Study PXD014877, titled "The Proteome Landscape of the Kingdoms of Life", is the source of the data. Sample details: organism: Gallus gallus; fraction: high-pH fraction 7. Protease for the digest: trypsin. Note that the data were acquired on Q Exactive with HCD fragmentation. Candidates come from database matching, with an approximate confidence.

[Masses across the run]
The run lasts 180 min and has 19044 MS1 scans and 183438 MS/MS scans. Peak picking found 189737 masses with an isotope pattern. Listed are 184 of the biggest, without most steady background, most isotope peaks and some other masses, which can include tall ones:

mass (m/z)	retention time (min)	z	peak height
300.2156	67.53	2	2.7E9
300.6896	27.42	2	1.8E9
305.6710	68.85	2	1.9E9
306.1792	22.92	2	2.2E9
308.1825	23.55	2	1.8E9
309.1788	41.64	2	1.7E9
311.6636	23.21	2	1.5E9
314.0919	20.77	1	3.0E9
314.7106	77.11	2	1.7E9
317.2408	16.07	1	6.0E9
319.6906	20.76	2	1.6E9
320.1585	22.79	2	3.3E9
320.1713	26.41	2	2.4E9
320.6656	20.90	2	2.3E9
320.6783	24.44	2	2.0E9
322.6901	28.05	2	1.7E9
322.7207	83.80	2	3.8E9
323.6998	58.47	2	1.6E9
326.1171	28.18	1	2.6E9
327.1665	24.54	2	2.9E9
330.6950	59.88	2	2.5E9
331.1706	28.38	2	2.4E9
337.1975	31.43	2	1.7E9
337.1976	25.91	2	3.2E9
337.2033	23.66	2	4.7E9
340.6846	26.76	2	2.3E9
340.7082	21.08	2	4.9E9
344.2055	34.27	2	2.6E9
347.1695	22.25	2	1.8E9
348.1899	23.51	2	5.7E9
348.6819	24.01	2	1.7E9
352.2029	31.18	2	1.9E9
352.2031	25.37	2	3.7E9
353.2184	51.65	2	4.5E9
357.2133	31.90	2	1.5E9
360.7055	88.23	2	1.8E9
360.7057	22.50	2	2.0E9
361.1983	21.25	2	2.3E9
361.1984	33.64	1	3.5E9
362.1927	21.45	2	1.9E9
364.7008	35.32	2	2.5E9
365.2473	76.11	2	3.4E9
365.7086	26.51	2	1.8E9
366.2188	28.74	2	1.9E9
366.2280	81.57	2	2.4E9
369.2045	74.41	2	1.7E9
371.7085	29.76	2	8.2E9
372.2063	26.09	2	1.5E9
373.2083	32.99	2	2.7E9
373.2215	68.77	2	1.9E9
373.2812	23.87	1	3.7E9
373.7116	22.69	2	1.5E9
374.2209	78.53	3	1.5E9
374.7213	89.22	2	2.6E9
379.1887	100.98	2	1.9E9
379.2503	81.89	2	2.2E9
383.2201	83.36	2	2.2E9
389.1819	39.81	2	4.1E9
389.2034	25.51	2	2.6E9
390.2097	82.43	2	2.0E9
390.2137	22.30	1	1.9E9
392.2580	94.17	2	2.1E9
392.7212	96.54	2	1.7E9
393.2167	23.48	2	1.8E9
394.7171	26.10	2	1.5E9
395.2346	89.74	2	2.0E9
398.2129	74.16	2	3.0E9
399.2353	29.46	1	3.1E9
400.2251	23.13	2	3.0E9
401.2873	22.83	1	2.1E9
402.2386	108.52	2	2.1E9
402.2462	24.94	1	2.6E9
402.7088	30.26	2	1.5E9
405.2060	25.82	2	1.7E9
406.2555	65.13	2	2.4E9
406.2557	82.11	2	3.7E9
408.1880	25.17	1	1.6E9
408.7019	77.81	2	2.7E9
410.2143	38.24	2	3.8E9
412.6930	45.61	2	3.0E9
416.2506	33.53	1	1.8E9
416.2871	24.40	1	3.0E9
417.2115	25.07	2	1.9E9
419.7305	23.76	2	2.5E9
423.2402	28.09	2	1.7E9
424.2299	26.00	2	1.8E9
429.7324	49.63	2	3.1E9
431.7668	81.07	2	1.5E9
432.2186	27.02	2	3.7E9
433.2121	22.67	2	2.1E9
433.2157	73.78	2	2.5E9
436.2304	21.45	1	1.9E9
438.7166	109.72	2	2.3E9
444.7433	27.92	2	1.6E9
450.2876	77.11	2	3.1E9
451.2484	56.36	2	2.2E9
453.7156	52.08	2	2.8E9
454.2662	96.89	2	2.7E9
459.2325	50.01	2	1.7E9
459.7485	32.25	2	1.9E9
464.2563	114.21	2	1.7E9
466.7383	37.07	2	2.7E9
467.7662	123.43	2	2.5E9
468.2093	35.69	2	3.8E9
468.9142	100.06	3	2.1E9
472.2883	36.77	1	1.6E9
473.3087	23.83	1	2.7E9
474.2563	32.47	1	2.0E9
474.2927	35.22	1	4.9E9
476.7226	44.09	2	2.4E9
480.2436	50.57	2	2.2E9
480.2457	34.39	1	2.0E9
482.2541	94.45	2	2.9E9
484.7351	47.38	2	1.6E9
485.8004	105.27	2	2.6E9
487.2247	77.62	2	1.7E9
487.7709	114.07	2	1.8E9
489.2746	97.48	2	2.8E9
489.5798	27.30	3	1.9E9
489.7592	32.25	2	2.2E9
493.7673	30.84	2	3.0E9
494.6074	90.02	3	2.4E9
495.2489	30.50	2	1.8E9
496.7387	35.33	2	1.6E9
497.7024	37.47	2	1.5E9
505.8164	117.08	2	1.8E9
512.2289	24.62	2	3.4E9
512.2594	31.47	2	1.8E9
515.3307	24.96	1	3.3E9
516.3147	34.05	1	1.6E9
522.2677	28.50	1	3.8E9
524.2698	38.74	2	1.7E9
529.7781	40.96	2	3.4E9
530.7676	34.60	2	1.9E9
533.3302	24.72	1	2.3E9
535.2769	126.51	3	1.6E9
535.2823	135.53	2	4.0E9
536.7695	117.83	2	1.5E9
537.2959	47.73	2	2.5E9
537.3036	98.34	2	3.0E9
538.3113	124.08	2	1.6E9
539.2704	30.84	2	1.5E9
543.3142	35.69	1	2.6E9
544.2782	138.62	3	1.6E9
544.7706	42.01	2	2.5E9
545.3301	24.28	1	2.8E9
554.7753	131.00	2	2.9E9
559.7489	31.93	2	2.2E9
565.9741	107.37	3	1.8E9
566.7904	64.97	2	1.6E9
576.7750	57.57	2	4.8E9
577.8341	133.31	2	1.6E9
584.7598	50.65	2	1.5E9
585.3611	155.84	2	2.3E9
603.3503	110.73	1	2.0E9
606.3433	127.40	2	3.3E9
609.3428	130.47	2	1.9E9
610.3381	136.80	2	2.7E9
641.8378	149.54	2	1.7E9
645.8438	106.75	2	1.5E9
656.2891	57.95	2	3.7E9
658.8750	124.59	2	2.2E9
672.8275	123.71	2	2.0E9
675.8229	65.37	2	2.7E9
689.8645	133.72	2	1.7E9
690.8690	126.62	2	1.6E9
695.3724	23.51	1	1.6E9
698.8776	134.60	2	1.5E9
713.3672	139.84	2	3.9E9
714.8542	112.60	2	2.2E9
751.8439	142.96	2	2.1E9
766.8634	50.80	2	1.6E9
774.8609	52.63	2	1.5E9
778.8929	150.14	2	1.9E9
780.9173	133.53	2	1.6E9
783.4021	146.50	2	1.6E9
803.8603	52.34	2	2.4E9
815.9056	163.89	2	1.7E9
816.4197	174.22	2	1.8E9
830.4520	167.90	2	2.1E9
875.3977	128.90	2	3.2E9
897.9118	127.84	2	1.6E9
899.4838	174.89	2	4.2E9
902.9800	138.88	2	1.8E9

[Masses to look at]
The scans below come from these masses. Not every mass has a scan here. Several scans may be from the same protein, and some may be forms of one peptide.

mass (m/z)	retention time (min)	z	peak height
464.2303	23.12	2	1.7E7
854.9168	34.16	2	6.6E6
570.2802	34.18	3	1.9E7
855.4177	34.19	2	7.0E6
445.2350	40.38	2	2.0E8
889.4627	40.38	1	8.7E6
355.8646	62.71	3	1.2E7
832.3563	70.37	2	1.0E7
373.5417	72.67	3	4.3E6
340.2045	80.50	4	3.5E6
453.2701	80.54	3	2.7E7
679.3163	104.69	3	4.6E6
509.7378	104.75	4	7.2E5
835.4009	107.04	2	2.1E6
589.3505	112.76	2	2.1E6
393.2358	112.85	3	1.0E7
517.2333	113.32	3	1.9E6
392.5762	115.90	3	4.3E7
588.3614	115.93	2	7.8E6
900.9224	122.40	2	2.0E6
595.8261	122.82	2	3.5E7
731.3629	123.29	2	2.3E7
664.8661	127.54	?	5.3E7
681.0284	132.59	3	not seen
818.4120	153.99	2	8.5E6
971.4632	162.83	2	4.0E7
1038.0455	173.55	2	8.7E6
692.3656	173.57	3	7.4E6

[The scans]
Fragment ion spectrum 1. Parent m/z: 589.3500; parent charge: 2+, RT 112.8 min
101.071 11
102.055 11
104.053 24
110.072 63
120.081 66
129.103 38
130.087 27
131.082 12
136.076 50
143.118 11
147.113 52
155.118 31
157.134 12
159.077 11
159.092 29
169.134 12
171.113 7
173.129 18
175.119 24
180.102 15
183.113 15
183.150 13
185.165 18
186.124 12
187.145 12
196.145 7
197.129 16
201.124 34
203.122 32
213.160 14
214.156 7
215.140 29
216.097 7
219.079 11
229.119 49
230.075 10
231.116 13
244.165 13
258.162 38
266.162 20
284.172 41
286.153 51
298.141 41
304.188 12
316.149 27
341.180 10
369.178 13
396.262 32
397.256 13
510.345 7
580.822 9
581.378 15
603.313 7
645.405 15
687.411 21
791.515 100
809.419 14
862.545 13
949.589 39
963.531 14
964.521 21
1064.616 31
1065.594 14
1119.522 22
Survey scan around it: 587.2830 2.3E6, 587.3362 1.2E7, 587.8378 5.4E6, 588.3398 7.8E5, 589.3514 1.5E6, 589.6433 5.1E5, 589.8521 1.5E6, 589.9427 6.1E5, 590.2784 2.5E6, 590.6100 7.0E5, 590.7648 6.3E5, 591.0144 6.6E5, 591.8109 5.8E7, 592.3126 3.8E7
What it could be:
1) IDSAPLALLHK: 99%
Protein: Serine/threonine-protein kinase Chk1 (CHEK1, Q8AYC9)
Ion assignments:
791.52 → y7
110.07 → immonium H
147.11 → y1
229.12 → b2
284.17 → y2
298.14 → b3-H2O
949.59 → y9
129.10 → y1-H2O
201.12 → a2
396.26 → y7++
1064.62 → y10
130.09 → y1-NH3
316.15 → b3
266.16 → y2-H2O
645.41 → int(PLALLH)
581.38 → y5
397.26 → y3
369.18 → b4-H2O
862.55 → y8
131.08 → int(SA-CO)
159.08 → int(SA)
510.35 → y4

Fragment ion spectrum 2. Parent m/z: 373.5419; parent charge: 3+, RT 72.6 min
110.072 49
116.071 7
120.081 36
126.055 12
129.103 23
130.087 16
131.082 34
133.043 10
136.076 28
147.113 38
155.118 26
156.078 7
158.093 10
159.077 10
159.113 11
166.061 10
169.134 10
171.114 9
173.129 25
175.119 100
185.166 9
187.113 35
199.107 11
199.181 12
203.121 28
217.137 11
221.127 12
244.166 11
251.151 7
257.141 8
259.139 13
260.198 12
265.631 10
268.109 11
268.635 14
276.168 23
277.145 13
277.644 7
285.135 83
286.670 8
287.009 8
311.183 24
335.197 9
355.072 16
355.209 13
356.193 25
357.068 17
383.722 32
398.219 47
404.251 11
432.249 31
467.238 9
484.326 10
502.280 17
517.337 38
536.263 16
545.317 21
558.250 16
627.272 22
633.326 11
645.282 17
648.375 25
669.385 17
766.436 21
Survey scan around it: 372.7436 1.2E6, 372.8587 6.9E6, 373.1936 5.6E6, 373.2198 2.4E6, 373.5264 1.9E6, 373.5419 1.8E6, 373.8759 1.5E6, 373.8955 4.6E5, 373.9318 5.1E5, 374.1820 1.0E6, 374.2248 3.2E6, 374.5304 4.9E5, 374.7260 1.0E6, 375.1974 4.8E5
What it could be:
1) SAPPPPHFLR: 99%
Protein: RNA pseudouridine synthase D3 (RPUSD3, A0A8V0ZRV6)
Ion assignments:
175.12 → y1
110.07 → immonium H
398.22 → int(HFL)
120.08 → immonium F
131.08 → a2
383.72 → y6++
432.25 → y7++
766.44 → y6
669.39 → y5
159.08 → b2
158.09 → y1-NH3
335.20 → y5++
286.67 → y4++

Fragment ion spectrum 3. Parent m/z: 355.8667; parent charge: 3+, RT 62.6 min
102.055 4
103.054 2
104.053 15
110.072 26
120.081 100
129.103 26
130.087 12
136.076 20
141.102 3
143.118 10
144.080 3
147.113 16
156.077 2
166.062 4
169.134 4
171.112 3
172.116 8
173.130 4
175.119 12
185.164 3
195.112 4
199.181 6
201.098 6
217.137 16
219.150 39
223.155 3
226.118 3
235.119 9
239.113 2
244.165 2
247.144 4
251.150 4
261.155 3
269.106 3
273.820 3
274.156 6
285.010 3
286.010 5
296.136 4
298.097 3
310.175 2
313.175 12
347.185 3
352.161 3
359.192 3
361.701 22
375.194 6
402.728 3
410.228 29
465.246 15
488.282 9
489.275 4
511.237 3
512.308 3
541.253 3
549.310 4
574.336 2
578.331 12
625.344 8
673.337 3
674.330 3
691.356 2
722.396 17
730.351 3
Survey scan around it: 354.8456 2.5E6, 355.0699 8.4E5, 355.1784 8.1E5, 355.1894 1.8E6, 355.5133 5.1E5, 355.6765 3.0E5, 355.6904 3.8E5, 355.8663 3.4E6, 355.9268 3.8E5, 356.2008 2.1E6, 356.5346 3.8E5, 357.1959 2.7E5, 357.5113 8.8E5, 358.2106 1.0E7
What it could be:
1) FVPPHLNNK: 99%
Protein: DDB1- and CUL4-associated factor 6 (DCAF6, A0A8V0XZ14)
Ion assignments:
120.08 → immonium F
219.15 → a2
410.23 → y7++
129.10 → y1-H2O
110.07 → immonium H
361.70 → y6++
722.40 → y6
147.11 → y1
313.18 → y5++
130.09 → y1-NH3
235.12 → int(PH)
488.28 → y4
625.34 → y5
195.11 → int(PP)
251.15 → int(HL)
247.14 → b2
261.16 → y2
223.16 → int(HL-CO)
273.82 → y7+++

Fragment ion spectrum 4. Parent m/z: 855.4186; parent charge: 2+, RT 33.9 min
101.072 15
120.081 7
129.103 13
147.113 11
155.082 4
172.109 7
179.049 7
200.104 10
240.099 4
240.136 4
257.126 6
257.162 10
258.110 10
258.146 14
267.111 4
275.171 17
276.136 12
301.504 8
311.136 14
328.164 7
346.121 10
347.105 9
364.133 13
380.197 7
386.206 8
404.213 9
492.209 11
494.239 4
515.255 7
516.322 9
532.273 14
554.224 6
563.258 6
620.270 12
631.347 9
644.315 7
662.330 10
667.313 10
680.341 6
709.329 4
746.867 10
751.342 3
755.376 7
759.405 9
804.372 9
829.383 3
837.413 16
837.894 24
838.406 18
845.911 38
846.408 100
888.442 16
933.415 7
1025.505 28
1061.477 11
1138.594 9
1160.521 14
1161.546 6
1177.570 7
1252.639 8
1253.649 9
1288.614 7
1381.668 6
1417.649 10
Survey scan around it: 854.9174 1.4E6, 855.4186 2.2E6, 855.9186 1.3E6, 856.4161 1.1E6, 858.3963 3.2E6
What it could be:
1) QAQENLHEQVQEQK with an M+1 precursor: 99%
Protein: Early endosome antigen 1 (EEA1, A0A8V0YKN1)
Ion assignments:
846.41 → p-NH3++
845.91 → p-H2O++
1025.51 → y8
275.17 → y2
888.44 → y7
101.07 → a1
311.14 → b3-NH3
1160.52 → b10-NH3
258.15 → y2-NH3
532.27 → y4
129.10 → y1-H2O
147.11 → y1
1061.48 → b9-NH3
200.10 → b2
1417.65 → b12-NH3
258.11 → int(QE)
257.16 → y2-H2O
667.31 → b6-NH3
746.87 → y12-NH3++
1138.59 → y9
759.41 → y6
631.35 → y5
404.21 → y3
804.37 → b7-NH3
1253.65 → y10 iso1
1252.64 → y10
386.21 → y3-H2O
328.16 → b3
1288.61 → b11-NH3
515.26 → y4-NH3
933.42 → b8-NH3
380.20 → int(LHE)
1177.57 → b10
644.32 → b11-H2O++
755.38 → y12++
172.11 → a2
554.22 → b5-NH3
1381.67 → y11
267.11 → int(HE)
709.33 → b12-NH3++
240.10 → int(QE-H2O)
494.24 → int(ENLH)

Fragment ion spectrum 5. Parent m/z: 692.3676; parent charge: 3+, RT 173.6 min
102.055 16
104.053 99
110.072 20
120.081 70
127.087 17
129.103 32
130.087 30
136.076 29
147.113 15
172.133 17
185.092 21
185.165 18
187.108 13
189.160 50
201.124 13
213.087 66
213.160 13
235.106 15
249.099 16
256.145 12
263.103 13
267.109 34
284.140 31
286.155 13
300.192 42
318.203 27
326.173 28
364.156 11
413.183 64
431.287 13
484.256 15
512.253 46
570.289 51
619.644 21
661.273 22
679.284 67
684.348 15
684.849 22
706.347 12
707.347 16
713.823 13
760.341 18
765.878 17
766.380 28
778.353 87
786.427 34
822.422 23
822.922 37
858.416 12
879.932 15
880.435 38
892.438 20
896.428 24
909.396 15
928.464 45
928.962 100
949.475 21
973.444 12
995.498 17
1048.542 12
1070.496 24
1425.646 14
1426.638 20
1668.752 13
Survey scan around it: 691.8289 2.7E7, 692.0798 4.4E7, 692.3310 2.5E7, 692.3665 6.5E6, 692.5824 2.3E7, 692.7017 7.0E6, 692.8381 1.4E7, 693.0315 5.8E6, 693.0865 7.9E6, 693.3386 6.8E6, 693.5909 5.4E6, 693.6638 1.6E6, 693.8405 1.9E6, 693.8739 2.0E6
What it could be:
1) VLSLEANITELSSQLNESK: 60%
2) none of these: 40%
Protein: Early endosome antigen 1 (EEA1, A0A8V0YKN1), if the peptide is right
Ion assignments:
300.19 → b3
822.92 → y15-H2O++
129.10 → y1-H2O
130.09 → y1-NH3
892.44 → y8
185.17 → a2
102.06 → immonium E
147.11 → y1
879.93 → y16-NH3++
213.16 → b2

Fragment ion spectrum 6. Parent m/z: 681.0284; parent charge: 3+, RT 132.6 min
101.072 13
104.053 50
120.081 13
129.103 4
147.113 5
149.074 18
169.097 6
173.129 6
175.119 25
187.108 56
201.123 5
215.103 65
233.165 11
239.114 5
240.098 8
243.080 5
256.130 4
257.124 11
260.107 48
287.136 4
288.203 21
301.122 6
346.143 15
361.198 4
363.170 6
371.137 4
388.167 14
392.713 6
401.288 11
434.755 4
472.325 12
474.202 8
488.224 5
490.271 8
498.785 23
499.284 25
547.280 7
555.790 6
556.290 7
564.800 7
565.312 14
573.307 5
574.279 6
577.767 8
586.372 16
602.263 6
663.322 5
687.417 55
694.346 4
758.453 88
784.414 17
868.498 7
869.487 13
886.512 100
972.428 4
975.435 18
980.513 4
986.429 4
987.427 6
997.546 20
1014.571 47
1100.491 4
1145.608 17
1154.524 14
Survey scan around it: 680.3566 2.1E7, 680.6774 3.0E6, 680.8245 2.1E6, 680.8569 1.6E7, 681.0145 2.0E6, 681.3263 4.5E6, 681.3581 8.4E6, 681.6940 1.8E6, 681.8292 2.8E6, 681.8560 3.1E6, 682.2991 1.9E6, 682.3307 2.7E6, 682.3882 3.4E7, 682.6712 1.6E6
What it could be: none found
Seems to contain ions of: DVMQQATNAILR, 2+, precursor 680.36. Ions: y1 175.12, b2 215.10, y2 288.20, b3 346.14, y3 401.29, y4 472.33, b4 474.20, b5 602.26, y6 687.42, y7 758.45, y8 886.51, y9 1014.57, y10 1145.61

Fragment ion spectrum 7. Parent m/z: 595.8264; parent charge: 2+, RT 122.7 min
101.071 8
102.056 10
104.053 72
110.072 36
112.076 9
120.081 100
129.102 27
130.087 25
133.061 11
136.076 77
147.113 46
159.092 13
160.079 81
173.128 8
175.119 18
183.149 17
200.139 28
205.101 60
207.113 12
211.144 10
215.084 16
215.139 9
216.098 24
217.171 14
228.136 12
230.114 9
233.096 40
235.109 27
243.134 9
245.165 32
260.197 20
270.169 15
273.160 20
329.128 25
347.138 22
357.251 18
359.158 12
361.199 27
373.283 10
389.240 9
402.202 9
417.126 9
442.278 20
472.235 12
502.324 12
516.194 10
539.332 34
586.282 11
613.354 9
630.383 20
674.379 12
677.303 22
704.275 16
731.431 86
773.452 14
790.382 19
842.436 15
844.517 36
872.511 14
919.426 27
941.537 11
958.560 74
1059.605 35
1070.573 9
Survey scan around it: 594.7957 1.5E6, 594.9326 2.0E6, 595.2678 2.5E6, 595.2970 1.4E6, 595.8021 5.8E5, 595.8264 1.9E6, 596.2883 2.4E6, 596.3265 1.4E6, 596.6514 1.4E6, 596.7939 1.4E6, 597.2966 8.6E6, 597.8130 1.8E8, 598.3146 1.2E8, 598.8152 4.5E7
What it could be:
1) MTNLTQELLK: 99%
Protein: Early endosome antigen 1 (EEA1, A0A8V0YKN1)
Ion assignments:
731.43 → y6
958.56 → y8
104.05 → immonium M
205.10 → a2
147.11 → y1
233.10 → b2
844.52 → y7
1059.61 → y9
129.10 → y1-H2O
329.13 → b3-H2O
130.09 → y1-NH3
347.14 → b3
260.20 → y2
630.38 → y5
215.08 → b2-H2O
502.32 → y4
359.16 → int(TQE)
941.54 → y8-NH3
373.28 → y3
102.06 → immonium E
613.35 → y5-NH3
101.07 → immonium Q

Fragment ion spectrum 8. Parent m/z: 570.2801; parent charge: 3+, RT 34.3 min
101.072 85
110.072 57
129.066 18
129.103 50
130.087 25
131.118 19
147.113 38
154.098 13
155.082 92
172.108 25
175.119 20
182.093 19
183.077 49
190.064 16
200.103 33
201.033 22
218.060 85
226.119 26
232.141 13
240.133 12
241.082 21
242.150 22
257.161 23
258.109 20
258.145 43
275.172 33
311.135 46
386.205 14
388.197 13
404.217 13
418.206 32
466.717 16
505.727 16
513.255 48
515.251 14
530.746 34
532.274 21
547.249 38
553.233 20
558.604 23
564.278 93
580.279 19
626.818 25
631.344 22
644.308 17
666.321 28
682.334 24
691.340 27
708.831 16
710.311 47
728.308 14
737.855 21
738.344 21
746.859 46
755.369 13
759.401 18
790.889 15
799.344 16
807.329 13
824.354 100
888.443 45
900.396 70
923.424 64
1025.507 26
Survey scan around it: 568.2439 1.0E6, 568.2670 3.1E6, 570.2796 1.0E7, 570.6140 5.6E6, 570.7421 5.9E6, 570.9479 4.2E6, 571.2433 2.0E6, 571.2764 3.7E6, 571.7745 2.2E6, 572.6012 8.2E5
What it could be:
1) QAQENLHEQVQEQK: 99%
Protein: Early endosome antigen 1 (EEA1, A0A8V0YKN1)
Ion assignments:
564.28 → p-H2O+++
101.07 → a1
110.07 → immonium H
129.10 → y1-H2O
183.08 → b2-NH3
513.26 → y8++
311.14 → b3-NH3
746.86 → y12-NH3++
888.44 → y7
258.15 → y2-NH3
147.11 → y1
530.75 → b9-H2O++
200.10 → b2
275.17 → y2
666.32 → b6-H2O
691.34 → y11++
1025.51 → y8
172.11 → a2
626.82 → y10++
130.09 → y1-NH3
682.33 → y11-H2O++
257.16 → y2-H2O
631.34 → y5
532.27 → y4
553.23 → b5-H2O
258.11 → int(QE)
580.28 → b10-H2O++
182.09 → b2-H2O
759.40 → y6
644.31 → b11-H2O++
708.83 → b12-H2O++
466.72 → b8-H2O++
790.89 → y13++
515.25 → y4-NH3
386.21 → y3-H2O
755.37 → y12++
404.22 → y3
Probably mixed in: GC(+57.02)VNYEGADR, 2+, precursor 570.74. Ions: y1 175.12, b2 218.06, y4 418.21, y5 547.25, y6 710.31, y7 824.35, y8 923.42

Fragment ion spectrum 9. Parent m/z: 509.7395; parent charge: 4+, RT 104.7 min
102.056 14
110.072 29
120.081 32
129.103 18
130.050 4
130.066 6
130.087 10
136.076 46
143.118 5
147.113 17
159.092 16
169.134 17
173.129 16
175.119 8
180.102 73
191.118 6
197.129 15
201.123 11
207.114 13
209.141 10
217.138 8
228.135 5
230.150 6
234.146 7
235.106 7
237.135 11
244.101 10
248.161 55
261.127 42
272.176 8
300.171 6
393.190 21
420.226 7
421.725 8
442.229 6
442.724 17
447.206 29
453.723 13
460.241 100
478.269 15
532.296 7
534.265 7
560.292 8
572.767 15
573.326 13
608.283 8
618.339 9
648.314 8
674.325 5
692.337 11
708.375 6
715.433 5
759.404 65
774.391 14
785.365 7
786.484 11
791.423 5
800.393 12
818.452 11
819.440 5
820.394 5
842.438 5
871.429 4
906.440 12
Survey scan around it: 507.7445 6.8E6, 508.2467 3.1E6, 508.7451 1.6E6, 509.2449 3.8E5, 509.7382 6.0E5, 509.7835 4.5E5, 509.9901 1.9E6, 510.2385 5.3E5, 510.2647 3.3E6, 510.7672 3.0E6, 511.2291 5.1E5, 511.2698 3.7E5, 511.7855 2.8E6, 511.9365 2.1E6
What it could be:
1) HVYTFHVMEAEGTNWSK: 99%
Protein: Phytanoyl-CoA dioxygenase domain-containing protein 1 (PHYHD1, A0A8V1AEX5)
Ion assignments:
136.08 → immonium Y
120.08 → immonium F
110.07 → immonium H
393.19 → b6++
129.10 → y1-H2O
147.11 → y1
442.72 → b7++
159.09 → immonium W
572.77 → b9++
102.06 → immonium E
237.14 → b2
692.34 → y6
130.09 → y1-NH3
209.14 → a2
608.28 → b10++
648.31 → b5
534.27 → y4
234.15 → y2
420.23 → y3
674.33 → y6-H2O

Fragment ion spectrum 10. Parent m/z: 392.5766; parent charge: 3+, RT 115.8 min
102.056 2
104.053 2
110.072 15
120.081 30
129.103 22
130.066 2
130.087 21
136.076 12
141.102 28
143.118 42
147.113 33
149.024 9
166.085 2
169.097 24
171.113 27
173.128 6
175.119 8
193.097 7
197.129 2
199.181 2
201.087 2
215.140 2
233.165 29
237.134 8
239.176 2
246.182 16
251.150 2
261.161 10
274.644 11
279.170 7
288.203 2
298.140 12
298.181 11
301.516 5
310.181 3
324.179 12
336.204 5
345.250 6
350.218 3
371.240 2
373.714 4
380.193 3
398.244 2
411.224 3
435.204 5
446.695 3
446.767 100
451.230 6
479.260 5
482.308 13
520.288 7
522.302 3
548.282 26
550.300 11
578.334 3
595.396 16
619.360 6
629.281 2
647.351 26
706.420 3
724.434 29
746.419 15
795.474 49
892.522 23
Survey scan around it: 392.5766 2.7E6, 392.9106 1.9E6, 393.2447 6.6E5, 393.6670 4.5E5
What it could be:
1) LGLPAELHVVK: 99%
Protein: RNA pseudouridine synthase D3 (RPUSD3, A0A8V0ZRV6)
Ion assignments:
446.77 → y8++
795.47 → y7
143.12 → a2
147.11 → y1
724.43 → y6
141.10 → int(PA-CO)
171.11 → b2
647.35 → int(PAELHV)
548.28 → int(PAELH)
169.10 → int(PA)
892.52 → y8
129.10 → y1-H2O
130.09 → y1-NH3
595.40 → y5
246.18 → y2
110.07 → immonium H
482.31 → y4
298.14 → int(PAE)
298.18 → y8+++
237.13 → int(HV)
173.13 → y3++
451.23 → int(AELH)
345.25 → y3
479.26 → int(ELHV)
336.20 → int(HVV)
380.19 → int(ELH)
350.22 → int(LHV)
411.22 → int(LPAE)
706.42 → y6-H2O
398.24 → y7++
102.06 → immonium E
251.15 → int(LH)
201.09 → int(AE)

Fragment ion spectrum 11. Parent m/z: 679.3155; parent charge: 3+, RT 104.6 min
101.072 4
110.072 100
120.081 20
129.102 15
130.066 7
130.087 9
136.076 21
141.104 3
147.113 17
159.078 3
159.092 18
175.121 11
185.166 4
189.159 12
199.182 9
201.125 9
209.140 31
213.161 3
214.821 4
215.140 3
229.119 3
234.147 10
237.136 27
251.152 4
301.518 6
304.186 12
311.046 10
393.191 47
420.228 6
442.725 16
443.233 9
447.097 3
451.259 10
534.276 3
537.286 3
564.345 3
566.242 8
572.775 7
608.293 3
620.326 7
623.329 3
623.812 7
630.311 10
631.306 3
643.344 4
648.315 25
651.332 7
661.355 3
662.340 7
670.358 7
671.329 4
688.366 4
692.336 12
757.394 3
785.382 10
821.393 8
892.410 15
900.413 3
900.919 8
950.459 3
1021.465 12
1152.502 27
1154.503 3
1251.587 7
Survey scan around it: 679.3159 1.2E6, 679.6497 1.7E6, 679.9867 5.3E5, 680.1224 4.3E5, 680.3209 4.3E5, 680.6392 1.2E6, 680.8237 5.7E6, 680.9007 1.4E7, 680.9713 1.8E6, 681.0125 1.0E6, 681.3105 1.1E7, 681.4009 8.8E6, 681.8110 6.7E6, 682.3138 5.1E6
The same neutral mass as scan 9, in a different charge state and at about the same time. Recurring here: scan 9's b7++, b9++, b10++, y1, y2, y3, y4 and y6.
What it could be:
1) HVYTFHVMEAEGTNWSK: 99%
Protein: Phytanoyl-CoA dioxygenase domain-containing protein 1 (PHYHD1, A0A8V1AEX5)
Ion assignments:
110.07 → immonium H
393.19 → b6++
209.14 → a2
1152.50 → y10
237.14 → b2
648.32 → b5
136.08 → immonium Y
120.08 → immonium F
159.09 → immonium W
147.11 → y1
442.73 → b7++
129.10 → y1-H2O
892.41 → y8
1021.47 → y9
692.34 → y6
630.31 → b5-H2O
234.15 → y2
785.38 → b6
130.09 → y1-NH3
821.39 → y7
620.33 → a5
1251.59 → y11
572.78 → b9++
420.23 → y3
900.41 → y15++
534.28 → y4
608.29 → b10++
159.08 → int(GT)

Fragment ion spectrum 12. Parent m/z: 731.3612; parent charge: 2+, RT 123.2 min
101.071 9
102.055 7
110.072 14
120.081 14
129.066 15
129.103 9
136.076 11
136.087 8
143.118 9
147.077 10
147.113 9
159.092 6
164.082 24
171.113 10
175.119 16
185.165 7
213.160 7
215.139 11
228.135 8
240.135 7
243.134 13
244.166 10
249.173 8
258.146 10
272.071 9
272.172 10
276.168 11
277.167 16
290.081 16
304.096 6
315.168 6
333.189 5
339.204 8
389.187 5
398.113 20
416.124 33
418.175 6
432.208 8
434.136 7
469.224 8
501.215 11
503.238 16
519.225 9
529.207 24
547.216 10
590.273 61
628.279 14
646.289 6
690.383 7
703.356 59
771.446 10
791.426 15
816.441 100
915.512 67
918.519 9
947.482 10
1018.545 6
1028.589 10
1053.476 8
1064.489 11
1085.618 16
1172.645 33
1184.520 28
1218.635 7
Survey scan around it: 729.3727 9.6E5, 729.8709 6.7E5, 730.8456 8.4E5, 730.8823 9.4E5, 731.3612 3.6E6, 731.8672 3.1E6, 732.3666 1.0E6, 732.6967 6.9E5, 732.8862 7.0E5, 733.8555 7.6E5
What it could be:
1) EC(+57.02)SGLVLLSAC(+57.02)PR: 99%
Protein: RNA pseudouridine synthase D3 (RPUSD3, A0A8V0ZRV6)
Ion assignments:
816.44 → y7
915.51 → y8
590.27 → y5
703.36 → y6
416.12 → b4-H2O
1172.65 → y11
529.21 → b5-H2O
290.08 → b2
1085.62 → y10
175.12 → y1
503.24 → y4
628.28 → b6-H2O
171.11 → int(GL)
547.22 → b5
1028.59 → y9
258.15 → int(SGL)
272.17 → y2
143.12 → int(GL-CO)
519.23 → a5
272.07 → b2-H2O
432.21 → y3
240.14 → int(SGL-H2O)
213.16 → int(LV)
185.17 → int(LV-CO)
102.06 → a1
434.14 → b4
646.29 → b6
418.18 → int(C(+57.02)SGL)

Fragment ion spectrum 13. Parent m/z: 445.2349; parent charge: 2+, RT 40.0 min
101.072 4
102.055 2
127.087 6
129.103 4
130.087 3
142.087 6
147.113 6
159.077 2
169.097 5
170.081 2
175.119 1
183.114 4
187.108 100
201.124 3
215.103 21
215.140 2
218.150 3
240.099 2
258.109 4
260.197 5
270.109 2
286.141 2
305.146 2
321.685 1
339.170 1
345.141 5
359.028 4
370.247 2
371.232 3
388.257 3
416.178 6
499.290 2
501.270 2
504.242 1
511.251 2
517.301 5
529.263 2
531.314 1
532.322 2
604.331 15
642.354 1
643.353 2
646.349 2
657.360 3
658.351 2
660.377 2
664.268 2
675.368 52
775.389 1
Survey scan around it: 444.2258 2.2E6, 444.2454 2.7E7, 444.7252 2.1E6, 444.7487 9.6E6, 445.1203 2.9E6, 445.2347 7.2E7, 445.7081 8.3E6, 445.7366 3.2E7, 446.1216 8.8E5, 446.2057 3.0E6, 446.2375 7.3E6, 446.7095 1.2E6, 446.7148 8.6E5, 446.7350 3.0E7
What it could be:
1) DVASEQLK: 99%
Protein: Catalase (CAT, A0A8V0ZVL2)
Ion assignments:
187.11 → a2
675.37 → y6
215.10 → b2
604.33 → y5
147.11 → y1
416.18 → int(ASEQ)
260.20 → y2
517.30 → y4
345.14 → int(SEQ)
101.07 → immonium Q
129.10 → y1-H2O
258.11 → int(EQ)
388.26 → y3
130.09 → y1-NH3
371.23 → y3-NH3
657.36 → y6-H2O
370.25 → y3-H2O
499.29 → y4-H2O
102.06 → immonium E
286.14 → b3
240.10 → int(EQ-H2O)
159.08 → int(AS)

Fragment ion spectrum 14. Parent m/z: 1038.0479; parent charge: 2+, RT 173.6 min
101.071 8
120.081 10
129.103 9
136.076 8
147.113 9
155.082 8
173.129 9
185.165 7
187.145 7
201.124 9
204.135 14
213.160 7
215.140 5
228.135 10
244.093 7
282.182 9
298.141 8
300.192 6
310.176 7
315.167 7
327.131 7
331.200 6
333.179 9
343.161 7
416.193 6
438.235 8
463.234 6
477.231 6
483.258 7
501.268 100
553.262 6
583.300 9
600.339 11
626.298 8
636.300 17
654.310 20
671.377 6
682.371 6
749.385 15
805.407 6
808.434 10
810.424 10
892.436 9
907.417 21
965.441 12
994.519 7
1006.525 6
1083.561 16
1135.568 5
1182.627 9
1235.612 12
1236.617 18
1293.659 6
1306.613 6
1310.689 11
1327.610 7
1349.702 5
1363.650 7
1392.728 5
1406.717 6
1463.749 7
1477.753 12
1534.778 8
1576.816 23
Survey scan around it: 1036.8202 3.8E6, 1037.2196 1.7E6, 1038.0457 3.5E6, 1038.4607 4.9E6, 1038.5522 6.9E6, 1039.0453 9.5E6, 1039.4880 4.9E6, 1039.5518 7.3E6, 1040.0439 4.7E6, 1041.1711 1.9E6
What it could be:
1) VLSLEANITELSSQLNESK: 90%
Protein: Early endosome antigen 1 (EEA1, A0A8V0YKN1)
Ion assignments:
1236.62 → y11 iso1
1235.61 → y11
147.11 → y1
129.10 → y1-H2O
892.44 → y8
282.18 → b3-H2O
101.07 → immonium Q
213.16 → b2
185.17 → a2
300.19 → b3
477.23 → y4
805.41 → y7

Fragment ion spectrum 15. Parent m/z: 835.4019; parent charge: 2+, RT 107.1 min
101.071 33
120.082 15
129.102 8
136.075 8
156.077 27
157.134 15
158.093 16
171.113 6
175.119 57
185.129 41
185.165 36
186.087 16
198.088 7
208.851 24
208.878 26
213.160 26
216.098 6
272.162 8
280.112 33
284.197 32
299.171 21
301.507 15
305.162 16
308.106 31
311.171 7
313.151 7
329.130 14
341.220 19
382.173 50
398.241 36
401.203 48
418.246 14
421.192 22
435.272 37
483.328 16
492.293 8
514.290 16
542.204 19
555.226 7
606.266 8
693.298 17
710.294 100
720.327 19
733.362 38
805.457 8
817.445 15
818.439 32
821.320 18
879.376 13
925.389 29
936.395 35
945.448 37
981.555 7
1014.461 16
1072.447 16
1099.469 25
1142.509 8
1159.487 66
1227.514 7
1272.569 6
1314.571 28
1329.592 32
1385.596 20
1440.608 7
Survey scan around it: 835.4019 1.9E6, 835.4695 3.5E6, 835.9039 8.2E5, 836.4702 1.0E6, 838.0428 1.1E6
What it could be:
1) LVQGISFSQPAC(+57.02)PEH: 99%
Protein: Serine/threonine-protein kinase Chk1 (CHEK1, Q8AYC9)
Ion assignments:
710.29 → y6
1159.49 → y10
382.17 → y3
185.17 → a2
398.24 → b4
101.07 → immonium Q
1329.59 → y12
925.39 → y8
156.08 → y1
213.16 → b2
299.17 → int(QGI)
542.20 → y4
720.33 → y13-H2O++
341.22 → b3
821.32 → y7-NH3
1072.45 → y9
120.08 → immonium F
329.13 → int(PAC(+57.02))
555.23 → int(PAC(+57.02)PE)
313.15 → int(SQP)
1272.57 → y11

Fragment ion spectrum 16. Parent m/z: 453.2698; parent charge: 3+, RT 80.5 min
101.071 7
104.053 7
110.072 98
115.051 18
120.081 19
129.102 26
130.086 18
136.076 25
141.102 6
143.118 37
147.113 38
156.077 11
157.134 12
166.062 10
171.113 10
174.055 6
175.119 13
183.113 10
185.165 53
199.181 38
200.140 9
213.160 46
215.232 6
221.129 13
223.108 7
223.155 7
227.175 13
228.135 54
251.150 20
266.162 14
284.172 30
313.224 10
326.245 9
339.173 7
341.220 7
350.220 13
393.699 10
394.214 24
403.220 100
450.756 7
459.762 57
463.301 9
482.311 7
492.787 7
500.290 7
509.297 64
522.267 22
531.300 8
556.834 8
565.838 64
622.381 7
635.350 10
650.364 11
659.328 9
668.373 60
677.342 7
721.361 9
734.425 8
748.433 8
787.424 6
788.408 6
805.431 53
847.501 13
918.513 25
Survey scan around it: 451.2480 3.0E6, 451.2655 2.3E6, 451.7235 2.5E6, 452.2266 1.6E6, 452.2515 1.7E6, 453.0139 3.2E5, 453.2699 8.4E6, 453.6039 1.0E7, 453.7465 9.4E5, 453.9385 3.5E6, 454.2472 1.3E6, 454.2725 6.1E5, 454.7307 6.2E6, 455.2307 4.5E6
What it could be:
1) GGLIVIHGEVVHK: 99%
Protein: Phytanoyl-CoA dioxygenase domain-containing protein 1 (PHYHD1, A0A8V1AEX5)
Ion assignments:
403.22 → y7++
110.07 → immonium H
565.84 → y10++
509.30 → y9++
668.37 → y6
459.76 → y8++
228.14 → b3
805.43 → y7
185.17 → int(IV-CO)
213.16 → int(IV)
199.18 → int(LI-CO)
147.11 → y1
143.12 → int(GL-CO)
284.17 → y2
129.10 → y1-H2O
918.51 → y8
394.21 → y7-H2O++
251.15 → int(IH)
130.09 → y1-NH3
115.05 → b2
266.16 → y2-H2O
350.22 → int(VIH)
227.18 → int(LI)
650.36 → y6-H2O
313.22 → a4
171.11 → int(GL)
326.25 → int(LIV)
463.30 → int(IVIH)
200.14 → a3
556.83 → y10-H2O++
622.38 → y11++
500.29 → y9-H2O++
450.76 → y8-H2O++
223.16 → int(IH-CO)
341.22 → b4
482.31 → y4
787.42 → y7-H2O
788.41 → y7-NH3

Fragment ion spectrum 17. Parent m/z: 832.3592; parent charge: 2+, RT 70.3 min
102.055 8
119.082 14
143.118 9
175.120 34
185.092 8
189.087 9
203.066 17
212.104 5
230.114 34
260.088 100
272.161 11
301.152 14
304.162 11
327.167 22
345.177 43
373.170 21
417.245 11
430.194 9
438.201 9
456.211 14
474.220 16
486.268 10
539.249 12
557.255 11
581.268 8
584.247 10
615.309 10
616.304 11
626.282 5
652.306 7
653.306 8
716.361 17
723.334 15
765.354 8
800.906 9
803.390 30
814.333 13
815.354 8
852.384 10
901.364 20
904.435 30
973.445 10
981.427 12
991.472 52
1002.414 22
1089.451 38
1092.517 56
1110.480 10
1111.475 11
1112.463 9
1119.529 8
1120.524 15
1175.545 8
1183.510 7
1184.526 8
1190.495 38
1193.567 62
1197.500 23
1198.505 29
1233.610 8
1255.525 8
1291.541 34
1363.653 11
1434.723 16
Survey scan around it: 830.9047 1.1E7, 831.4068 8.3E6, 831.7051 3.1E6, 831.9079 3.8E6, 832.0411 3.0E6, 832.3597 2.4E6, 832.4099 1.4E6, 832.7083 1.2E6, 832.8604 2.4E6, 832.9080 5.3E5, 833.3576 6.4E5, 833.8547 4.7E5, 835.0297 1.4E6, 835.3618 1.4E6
What it could be:
1) SDGLTTSTSTES(+79.97)LER: 99%
Protein: Early endosome antigen 1 (EEA1, A0A8V0YKN1)
Ion assignments:
260.09 → b3
1193.57 → y11-H3PO4
1092.52 → y10-H3PO4
991.47 → y9-H3PO4
345.18 → a4
1089.45 → y9
1190.50 → y10
175.12 → y1
1291.54 → y11
904.44 → y8-H3PO4
803.39 → y7-H3PO4
1002.41 → y8
373.17 → b4
901.36 → y7
716.36 → y6-H3PO4
203.07 → b2
474.22 → b5
456.21 → b5-H2O
814.33 → y6
304.16 → y2
557.26 → b6-H2O
272.16 → int(GLT)
417.25 → y3
615.31 → y5-H3PO4
486.27 → y4-H3PO4
584.25 → y4
189.09 → int(TS)
102.06 → immonium E

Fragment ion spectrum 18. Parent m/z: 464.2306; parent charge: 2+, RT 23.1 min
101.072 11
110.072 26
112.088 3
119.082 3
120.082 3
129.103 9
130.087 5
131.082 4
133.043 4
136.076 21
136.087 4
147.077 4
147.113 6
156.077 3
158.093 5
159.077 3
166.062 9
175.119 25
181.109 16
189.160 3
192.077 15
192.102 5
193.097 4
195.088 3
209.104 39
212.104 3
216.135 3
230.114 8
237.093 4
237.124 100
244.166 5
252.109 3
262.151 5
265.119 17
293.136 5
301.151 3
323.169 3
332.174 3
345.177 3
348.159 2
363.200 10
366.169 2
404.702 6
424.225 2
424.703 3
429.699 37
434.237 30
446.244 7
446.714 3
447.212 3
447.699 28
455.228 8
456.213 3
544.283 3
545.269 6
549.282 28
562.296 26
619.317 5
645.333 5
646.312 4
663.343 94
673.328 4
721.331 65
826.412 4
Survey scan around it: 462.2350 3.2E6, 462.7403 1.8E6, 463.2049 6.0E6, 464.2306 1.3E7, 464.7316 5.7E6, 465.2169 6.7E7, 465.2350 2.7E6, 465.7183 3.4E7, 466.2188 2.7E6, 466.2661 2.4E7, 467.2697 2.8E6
What it could be:
1) TYTQATSR: 99%
Protein: Catalase (CAT, A0A8V0ZVL2)
Ion assignments:
237.12 → a2
663.34 → y6
434.24 → y4
562.30 → y5
175.12 → y1
136.08 → immonium Y
265.12 → b2
101.07 → immonium Q
363.20 → y3
455.23 → p-H2O++
230.11 → int(TQ)
404.70 → y7-H2O++
545.27 → y5-NH3
158.09 → y1-NH3
262.15 → y2
645.33 → y6-H2O
646.31 → y6-NH3
826.41 → y7
212.10 → int(TQ-H2O)
323.17 → y6-H2O++
112.09 → immonium R-NH3
332.17 → y6++
544.28 → y5-H2O
301.15 → int(TQA)
366.17 → b3
348.16 → b3-H2O

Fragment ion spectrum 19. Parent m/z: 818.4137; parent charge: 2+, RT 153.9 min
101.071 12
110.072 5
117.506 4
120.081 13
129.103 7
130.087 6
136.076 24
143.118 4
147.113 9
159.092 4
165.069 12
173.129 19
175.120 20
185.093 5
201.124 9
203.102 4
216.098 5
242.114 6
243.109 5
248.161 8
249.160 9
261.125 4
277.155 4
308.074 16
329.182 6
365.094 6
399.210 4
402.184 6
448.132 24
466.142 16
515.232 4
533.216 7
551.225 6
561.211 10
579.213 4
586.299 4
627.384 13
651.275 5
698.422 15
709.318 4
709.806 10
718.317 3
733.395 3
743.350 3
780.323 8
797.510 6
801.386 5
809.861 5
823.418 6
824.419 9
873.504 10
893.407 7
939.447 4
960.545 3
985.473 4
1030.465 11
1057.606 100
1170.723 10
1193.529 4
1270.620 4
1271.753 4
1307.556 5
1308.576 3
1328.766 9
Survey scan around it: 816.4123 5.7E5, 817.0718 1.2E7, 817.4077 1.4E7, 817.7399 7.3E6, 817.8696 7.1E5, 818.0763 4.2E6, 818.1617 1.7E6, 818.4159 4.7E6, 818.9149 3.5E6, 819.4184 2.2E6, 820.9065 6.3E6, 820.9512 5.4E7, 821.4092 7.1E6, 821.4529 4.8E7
What it could be:
1) M(+15.99)C(+57.02)GTLPYVAPELLR: 99%
Protein: Serine/threonine-protein kinase Chk1 (CHEK1, Q8AYC9)
Ion assignments:
1057.61 → y9
136.08 → immonium Y
448.13 → b4-H2O
175.12 → y1
466.14 → b4
308.07 → b2
698.42 → y6
627.38 → y5
561.21 → b5-H2O
1328.77 → y12
365.09 → b3
515.23 → b5-CH4SO
1271.75 → y11
261.13 → int(PY)
960.55 → y8

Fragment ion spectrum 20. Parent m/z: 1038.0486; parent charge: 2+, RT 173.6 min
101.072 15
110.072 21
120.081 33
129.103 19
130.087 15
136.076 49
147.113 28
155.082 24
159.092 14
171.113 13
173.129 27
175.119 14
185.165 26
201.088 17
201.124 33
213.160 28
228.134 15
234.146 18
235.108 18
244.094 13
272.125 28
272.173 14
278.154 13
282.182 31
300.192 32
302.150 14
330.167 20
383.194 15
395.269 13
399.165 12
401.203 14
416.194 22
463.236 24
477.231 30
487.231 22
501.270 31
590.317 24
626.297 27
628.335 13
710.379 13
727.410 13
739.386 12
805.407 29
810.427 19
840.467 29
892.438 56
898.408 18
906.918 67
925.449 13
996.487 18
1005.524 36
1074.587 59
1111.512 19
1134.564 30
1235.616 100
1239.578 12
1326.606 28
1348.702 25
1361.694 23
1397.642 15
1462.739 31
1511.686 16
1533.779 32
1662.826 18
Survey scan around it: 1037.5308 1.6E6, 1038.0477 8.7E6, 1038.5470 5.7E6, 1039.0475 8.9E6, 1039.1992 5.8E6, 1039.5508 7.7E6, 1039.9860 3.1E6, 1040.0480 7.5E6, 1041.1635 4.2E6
Same precursor as scan 14 and at about the same time. Shared peaks include that scan's b2, b3, y1, y4, y7, y8 and y11.
What it could be:
1) VLSLEANITELSSQLNESK: 99%
Protein: Early endosome antigen 1 (EEA1, A0A8V0YKN1)
Ion assignments:
1235.62 → y11
892.44 → y8
1005.52 → y9
201.12 → int(LS)
300.19 → b3
1533.78 → y14
282.18 → b3-H2O
1462.74 → y13
477.23 → y4
1134.56 → y10
805.41 → y7
147.11 → y1
213.16 → b2
173.13 → int(LS-CO)
185.17 → a2
1348.70 → y12
590.32 → y5
330.17 → int(SLE)
129.10 → y1-H2O
1662.83 → y15
234.15 → y2
201.09 → int(EA)
130.09 → y1-NH3
101.07 → immonium Q
228.13 → int(NI)
401.20 → int(SLEA)
395.27 → b4-H2O
710.38 → b7-NH3
244.09 → int(NE)

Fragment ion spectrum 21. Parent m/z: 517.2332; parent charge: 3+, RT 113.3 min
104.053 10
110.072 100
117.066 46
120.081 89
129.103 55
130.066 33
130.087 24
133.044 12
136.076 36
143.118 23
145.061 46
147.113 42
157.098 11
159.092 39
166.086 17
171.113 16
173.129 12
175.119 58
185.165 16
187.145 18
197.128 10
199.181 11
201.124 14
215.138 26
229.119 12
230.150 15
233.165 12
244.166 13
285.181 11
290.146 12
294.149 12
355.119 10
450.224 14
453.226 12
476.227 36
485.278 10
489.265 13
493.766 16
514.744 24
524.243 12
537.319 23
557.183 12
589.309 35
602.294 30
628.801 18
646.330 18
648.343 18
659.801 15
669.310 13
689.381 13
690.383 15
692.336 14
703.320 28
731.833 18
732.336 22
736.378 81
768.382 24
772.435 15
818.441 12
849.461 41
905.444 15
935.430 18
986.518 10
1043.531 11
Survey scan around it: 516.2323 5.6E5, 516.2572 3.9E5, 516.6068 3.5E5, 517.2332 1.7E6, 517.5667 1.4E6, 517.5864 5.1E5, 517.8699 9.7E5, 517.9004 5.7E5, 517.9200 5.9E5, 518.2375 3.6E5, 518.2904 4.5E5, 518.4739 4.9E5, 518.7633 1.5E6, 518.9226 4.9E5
What it could be:
1) SGSDC(+57.02)GHIFIWDR: 99%
Protein: DDB1- and CUL4-associated factor 6 (DCAF6, A0A8V0XZ14)
Ion assignments:
110.07 → immonium H
120.08 → immonium F
736.38 → y5
175.12 → y1
117.07 → a2
145.06 → b2
849.46 → y6
159.09 → immonium W
476.23 → y3
589.31 → y4
602.29 → y9++
703.32 → y11++
732.34 → y12++ iso1
731.83 → y12++
493.77 → y7++
659.80 → y10++
290.15 → y2
133.04 → immonium C(cam)
1043.53 → y8
355.12 → int(C(+57.02)GH)
986.52 → y7

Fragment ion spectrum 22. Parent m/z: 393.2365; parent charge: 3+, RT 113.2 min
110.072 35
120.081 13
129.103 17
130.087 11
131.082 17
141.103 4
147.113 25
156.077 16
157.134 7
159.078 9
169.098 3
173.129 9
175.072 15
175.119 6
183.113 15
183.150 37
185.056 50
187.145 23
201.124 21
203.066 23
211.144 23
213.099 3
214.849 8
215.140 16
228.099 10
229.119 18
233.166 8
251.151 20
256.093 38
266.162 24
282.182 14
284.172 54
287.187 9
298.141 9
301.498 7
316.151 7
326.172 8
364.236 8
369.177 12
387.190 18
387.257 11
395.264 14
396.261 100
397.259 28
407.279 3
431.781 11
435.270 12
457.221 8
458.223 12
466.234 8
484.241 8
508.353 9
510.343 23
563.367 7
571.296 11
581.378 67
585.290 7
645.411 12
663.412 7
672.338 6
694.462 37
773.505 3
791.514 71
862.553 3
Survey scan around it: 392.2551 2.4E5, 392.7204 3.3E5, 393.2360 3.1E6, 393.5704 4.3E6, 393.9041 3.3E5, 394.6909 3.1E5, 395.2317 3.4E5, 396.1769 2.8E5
The same neutral mass as scan 1, at another charge and at about the same time. Recurring here: that scan's y1, y2, y3, y4, y5, y7, y7++ and y8.
What it could be:
1) IDSAPLALLHK: 99%
Protein: Serine/threonine-protein kinase Chk1 (CHEK1, Q8AYC9)
Ion assignments:
396.26 → y7++
791.51 → y7
581.38 → y5
284.17 → y2
185.06 → int(DS-H2O)
183.15 → int(PL-CO)
694.46 → y6
110.07 → immonium H
397.26 → y3
147.11 → y1
266.16 → y2-H2O
510.34 → y4
211.14 → int(PL)
203.07 → int(DS)
201.12 → a2
251.15 → int(LH)
229.12 → b2
387.19 → b4
129.10 → y1-H2O
131.08 → int(SA-CO)
175.07 → int(DS-CO)
395.26 → int(PLAL)
282.18 → int(APL)
369.18 → b4-H2O
645.41 → int(PLALLH)
435.27 → int(ALLH)
130.09 → y1-NH3
431.78 → y8++
159.08 → int(SA)
298.14 → b3-H2O
508.35 → int(PLALL)
484.24 → b5
466.23 → b5-H2O
364.24 → int(LLH)
316.15 → b3
141.10 → int(AP-CO)
862.55 → y8
169.10 → int(AP)

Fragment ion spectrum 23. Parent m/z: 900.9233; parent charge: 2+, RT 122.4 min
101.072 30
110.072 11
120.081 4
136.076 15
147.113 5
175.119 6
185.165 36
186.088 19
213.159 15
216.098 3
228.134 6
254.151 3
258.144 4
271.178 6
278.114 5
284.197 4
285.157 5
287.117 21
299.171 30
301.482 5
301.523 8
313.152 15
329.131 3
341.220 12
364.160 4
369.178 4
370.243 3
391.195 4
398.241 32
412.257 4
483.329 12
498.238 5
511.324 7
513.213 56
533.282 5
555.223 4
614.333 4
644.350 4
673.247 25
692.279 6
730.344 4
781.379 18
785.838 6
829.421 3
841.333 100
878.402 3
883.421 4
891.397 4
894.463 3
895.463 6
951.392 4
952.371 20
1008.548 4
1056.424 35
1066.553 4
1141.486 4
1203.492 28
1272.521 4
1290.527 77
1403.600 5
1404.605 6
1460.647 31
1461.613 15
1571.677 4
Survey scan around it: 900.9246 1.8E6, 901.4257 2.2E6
Against scan 15, this peptide measures about 131.04 Da heavier. The peaks in common include scan 15's b2, b3 and b4. Shifted by that mass: that scan's y1 to 287.12 (y2 here), y3 to 513.21 (y4 here), y4 to 673.25 (y5 here), y6 to 841.33 (y7 here), y8 to 1056.42 (y9 here).
What it could be:
1) LVQGISFSQPAC(+57.02)PEHM: 99%
Protein: Serine/threonine-protein kinase Chk1 (CHEK1, Q8AYC9)
Ion assignments:
841.33 → y7
1290.53 → y11
513.21 → y4
185.17 → a2
1056.42 → y9
398.24 → b4
1460.65 → y13
299.17 → int(QGI)
101.07 → immonium Q
1203.49 → y10
673.25 → y5
287.12 → y2
952.37 → y8-NH3
186.09 → int(QG)
213.16 → b2
313.15 → int(SQP)
341.22 → b3
483.33 → a5
110.07 → immonium H
511.32 → b5
692.28 → int(PAC(+57.02)PEH)
228.13 → int(VQ)
785.84 → y14-H2O++
1404.61 → y12 iso1
1403.60 → y12
285.16 → int(VQG)
1571.68 → y14-NH3
120.08 → immonium F
951.39 → y8-H2O
1272.52 → y11-H2O
555.22 → int(PAC(+57.02)PE)
364.16 → int(PEH)
258.14 → int(GIS)
370.24 → a4
216.10 → int(SQ)
329.13 → int(PAC(+57.02))

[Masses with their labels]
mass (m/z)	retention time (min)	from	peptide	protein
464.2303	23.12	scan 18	TYTQATSR	CAT
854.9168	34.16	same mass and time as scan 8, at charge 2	QAQENLHEQVQEQK	EEA1
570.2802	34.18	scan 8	QAQENLHEQVQEQK	EEA1
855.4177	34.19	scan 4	QAQENLHEQVQEQK with an M+1 precursor	EEA1
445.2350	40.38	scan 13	DVASEQLK	CAT
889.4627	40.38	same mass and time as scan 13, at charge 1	DVASEQLK	CAT
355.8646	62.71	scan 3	FVPPHLNNK	DCAF6
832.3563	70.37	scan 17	SDGLTTSTSTES(+79.97)LER	EEA1
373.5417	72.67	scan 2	SAPPPPHFLR	RPUSD3
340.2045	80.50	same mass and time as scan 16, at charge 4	GGLIVIHGEVVHK	PHYHD1
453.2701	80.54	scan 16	GGLIVIHGEVVHK	PHYHD1
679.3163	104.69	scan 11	HVYTFHVMEAEGTNWSK	PHYHD1
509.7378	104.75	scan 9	HVYTFHVMEAEGTNWSK	PHYHD1
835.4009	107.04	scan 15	LVQGISFSQPAC(+57.02)PEH	CHEK1
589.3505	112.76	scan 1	IDSAPLALLHK	CHEK1
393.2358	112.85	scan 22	IDSAPLALLHK	CHEK1
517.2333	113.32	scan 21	SGSDC(+57.02)GHIFIWDR	DCAF6
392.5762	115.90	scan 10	LGLPAELHVVK	RPUSD3
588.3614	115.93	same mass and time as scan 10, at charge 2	LGLPAELHVVK	RPUSD3
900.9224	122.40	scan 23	LVQGISFSQPAC(+57.02)PEHM	CHEK1
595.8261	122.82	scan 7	MTNLTQELLK	EEA1
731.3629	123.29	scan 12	EC(+57.02)SGLVLLSAC(+57.02)PR	RPUSD3
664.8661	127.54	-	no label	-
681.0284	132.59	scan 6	no label	-
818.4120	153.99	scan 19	M(+15.99)C(+57.02)GTLPYVAPELLR	CHEK1
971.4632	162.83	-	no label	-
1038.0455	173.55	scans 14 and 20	VLSLEANITELSSQLNESK	EEA1
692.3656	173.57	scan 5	VLSLEANITELSSQLNESK (uncertain)	EEA1, if the peptide is right

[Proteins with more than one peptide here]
- Scans 1, 15, 19, 22 and 23: 4 peptides of Serine/threonine-protein kinase Chk1 (CHEK1, Q8AYC9). These scans cover residues 167-180, 234-244 and 338-353 of its 476 residues.
- Scans 2, 10 and 12: 3 peptides of RNA pseudouridine synthase D3 (RPUSD3, A0A8V0ZRV6). These scans cover residues 84-94, 99-111 and 287-296 of its 311 residues.
- Scans 3 and 21: 2 peptides of DDB1- and CUL4-associated factor 6 (DCAF6, A0A8V0XZ14). These scans cover residues 243-251 and 822-834 of its 946 residues.
- Scans 4, 7, 8, 14, 17 and 20: 4 peptides of Early endosome antigen 1 (EEA1, A0A8V0YKN1). These scans cover residues 167-181, 232-241, 632-645 and 655-673 of its 1450 residues. Scan 5 may belong here too.
- Scans 9, 11 and 16: 2 peptides of Phytanoyl-CoA dioxygenase domain-containing protein 1 (PHYHD1, A0A8V1AEX5). These scans cover residues 261-273 and 284-300 of its 317 residues.
- Scans 13 and 18: 2 peptides of Catalase (CAT, A0A8V0ZVL2). These scans cover residues 6-13 and 514-521 of its 530 residues.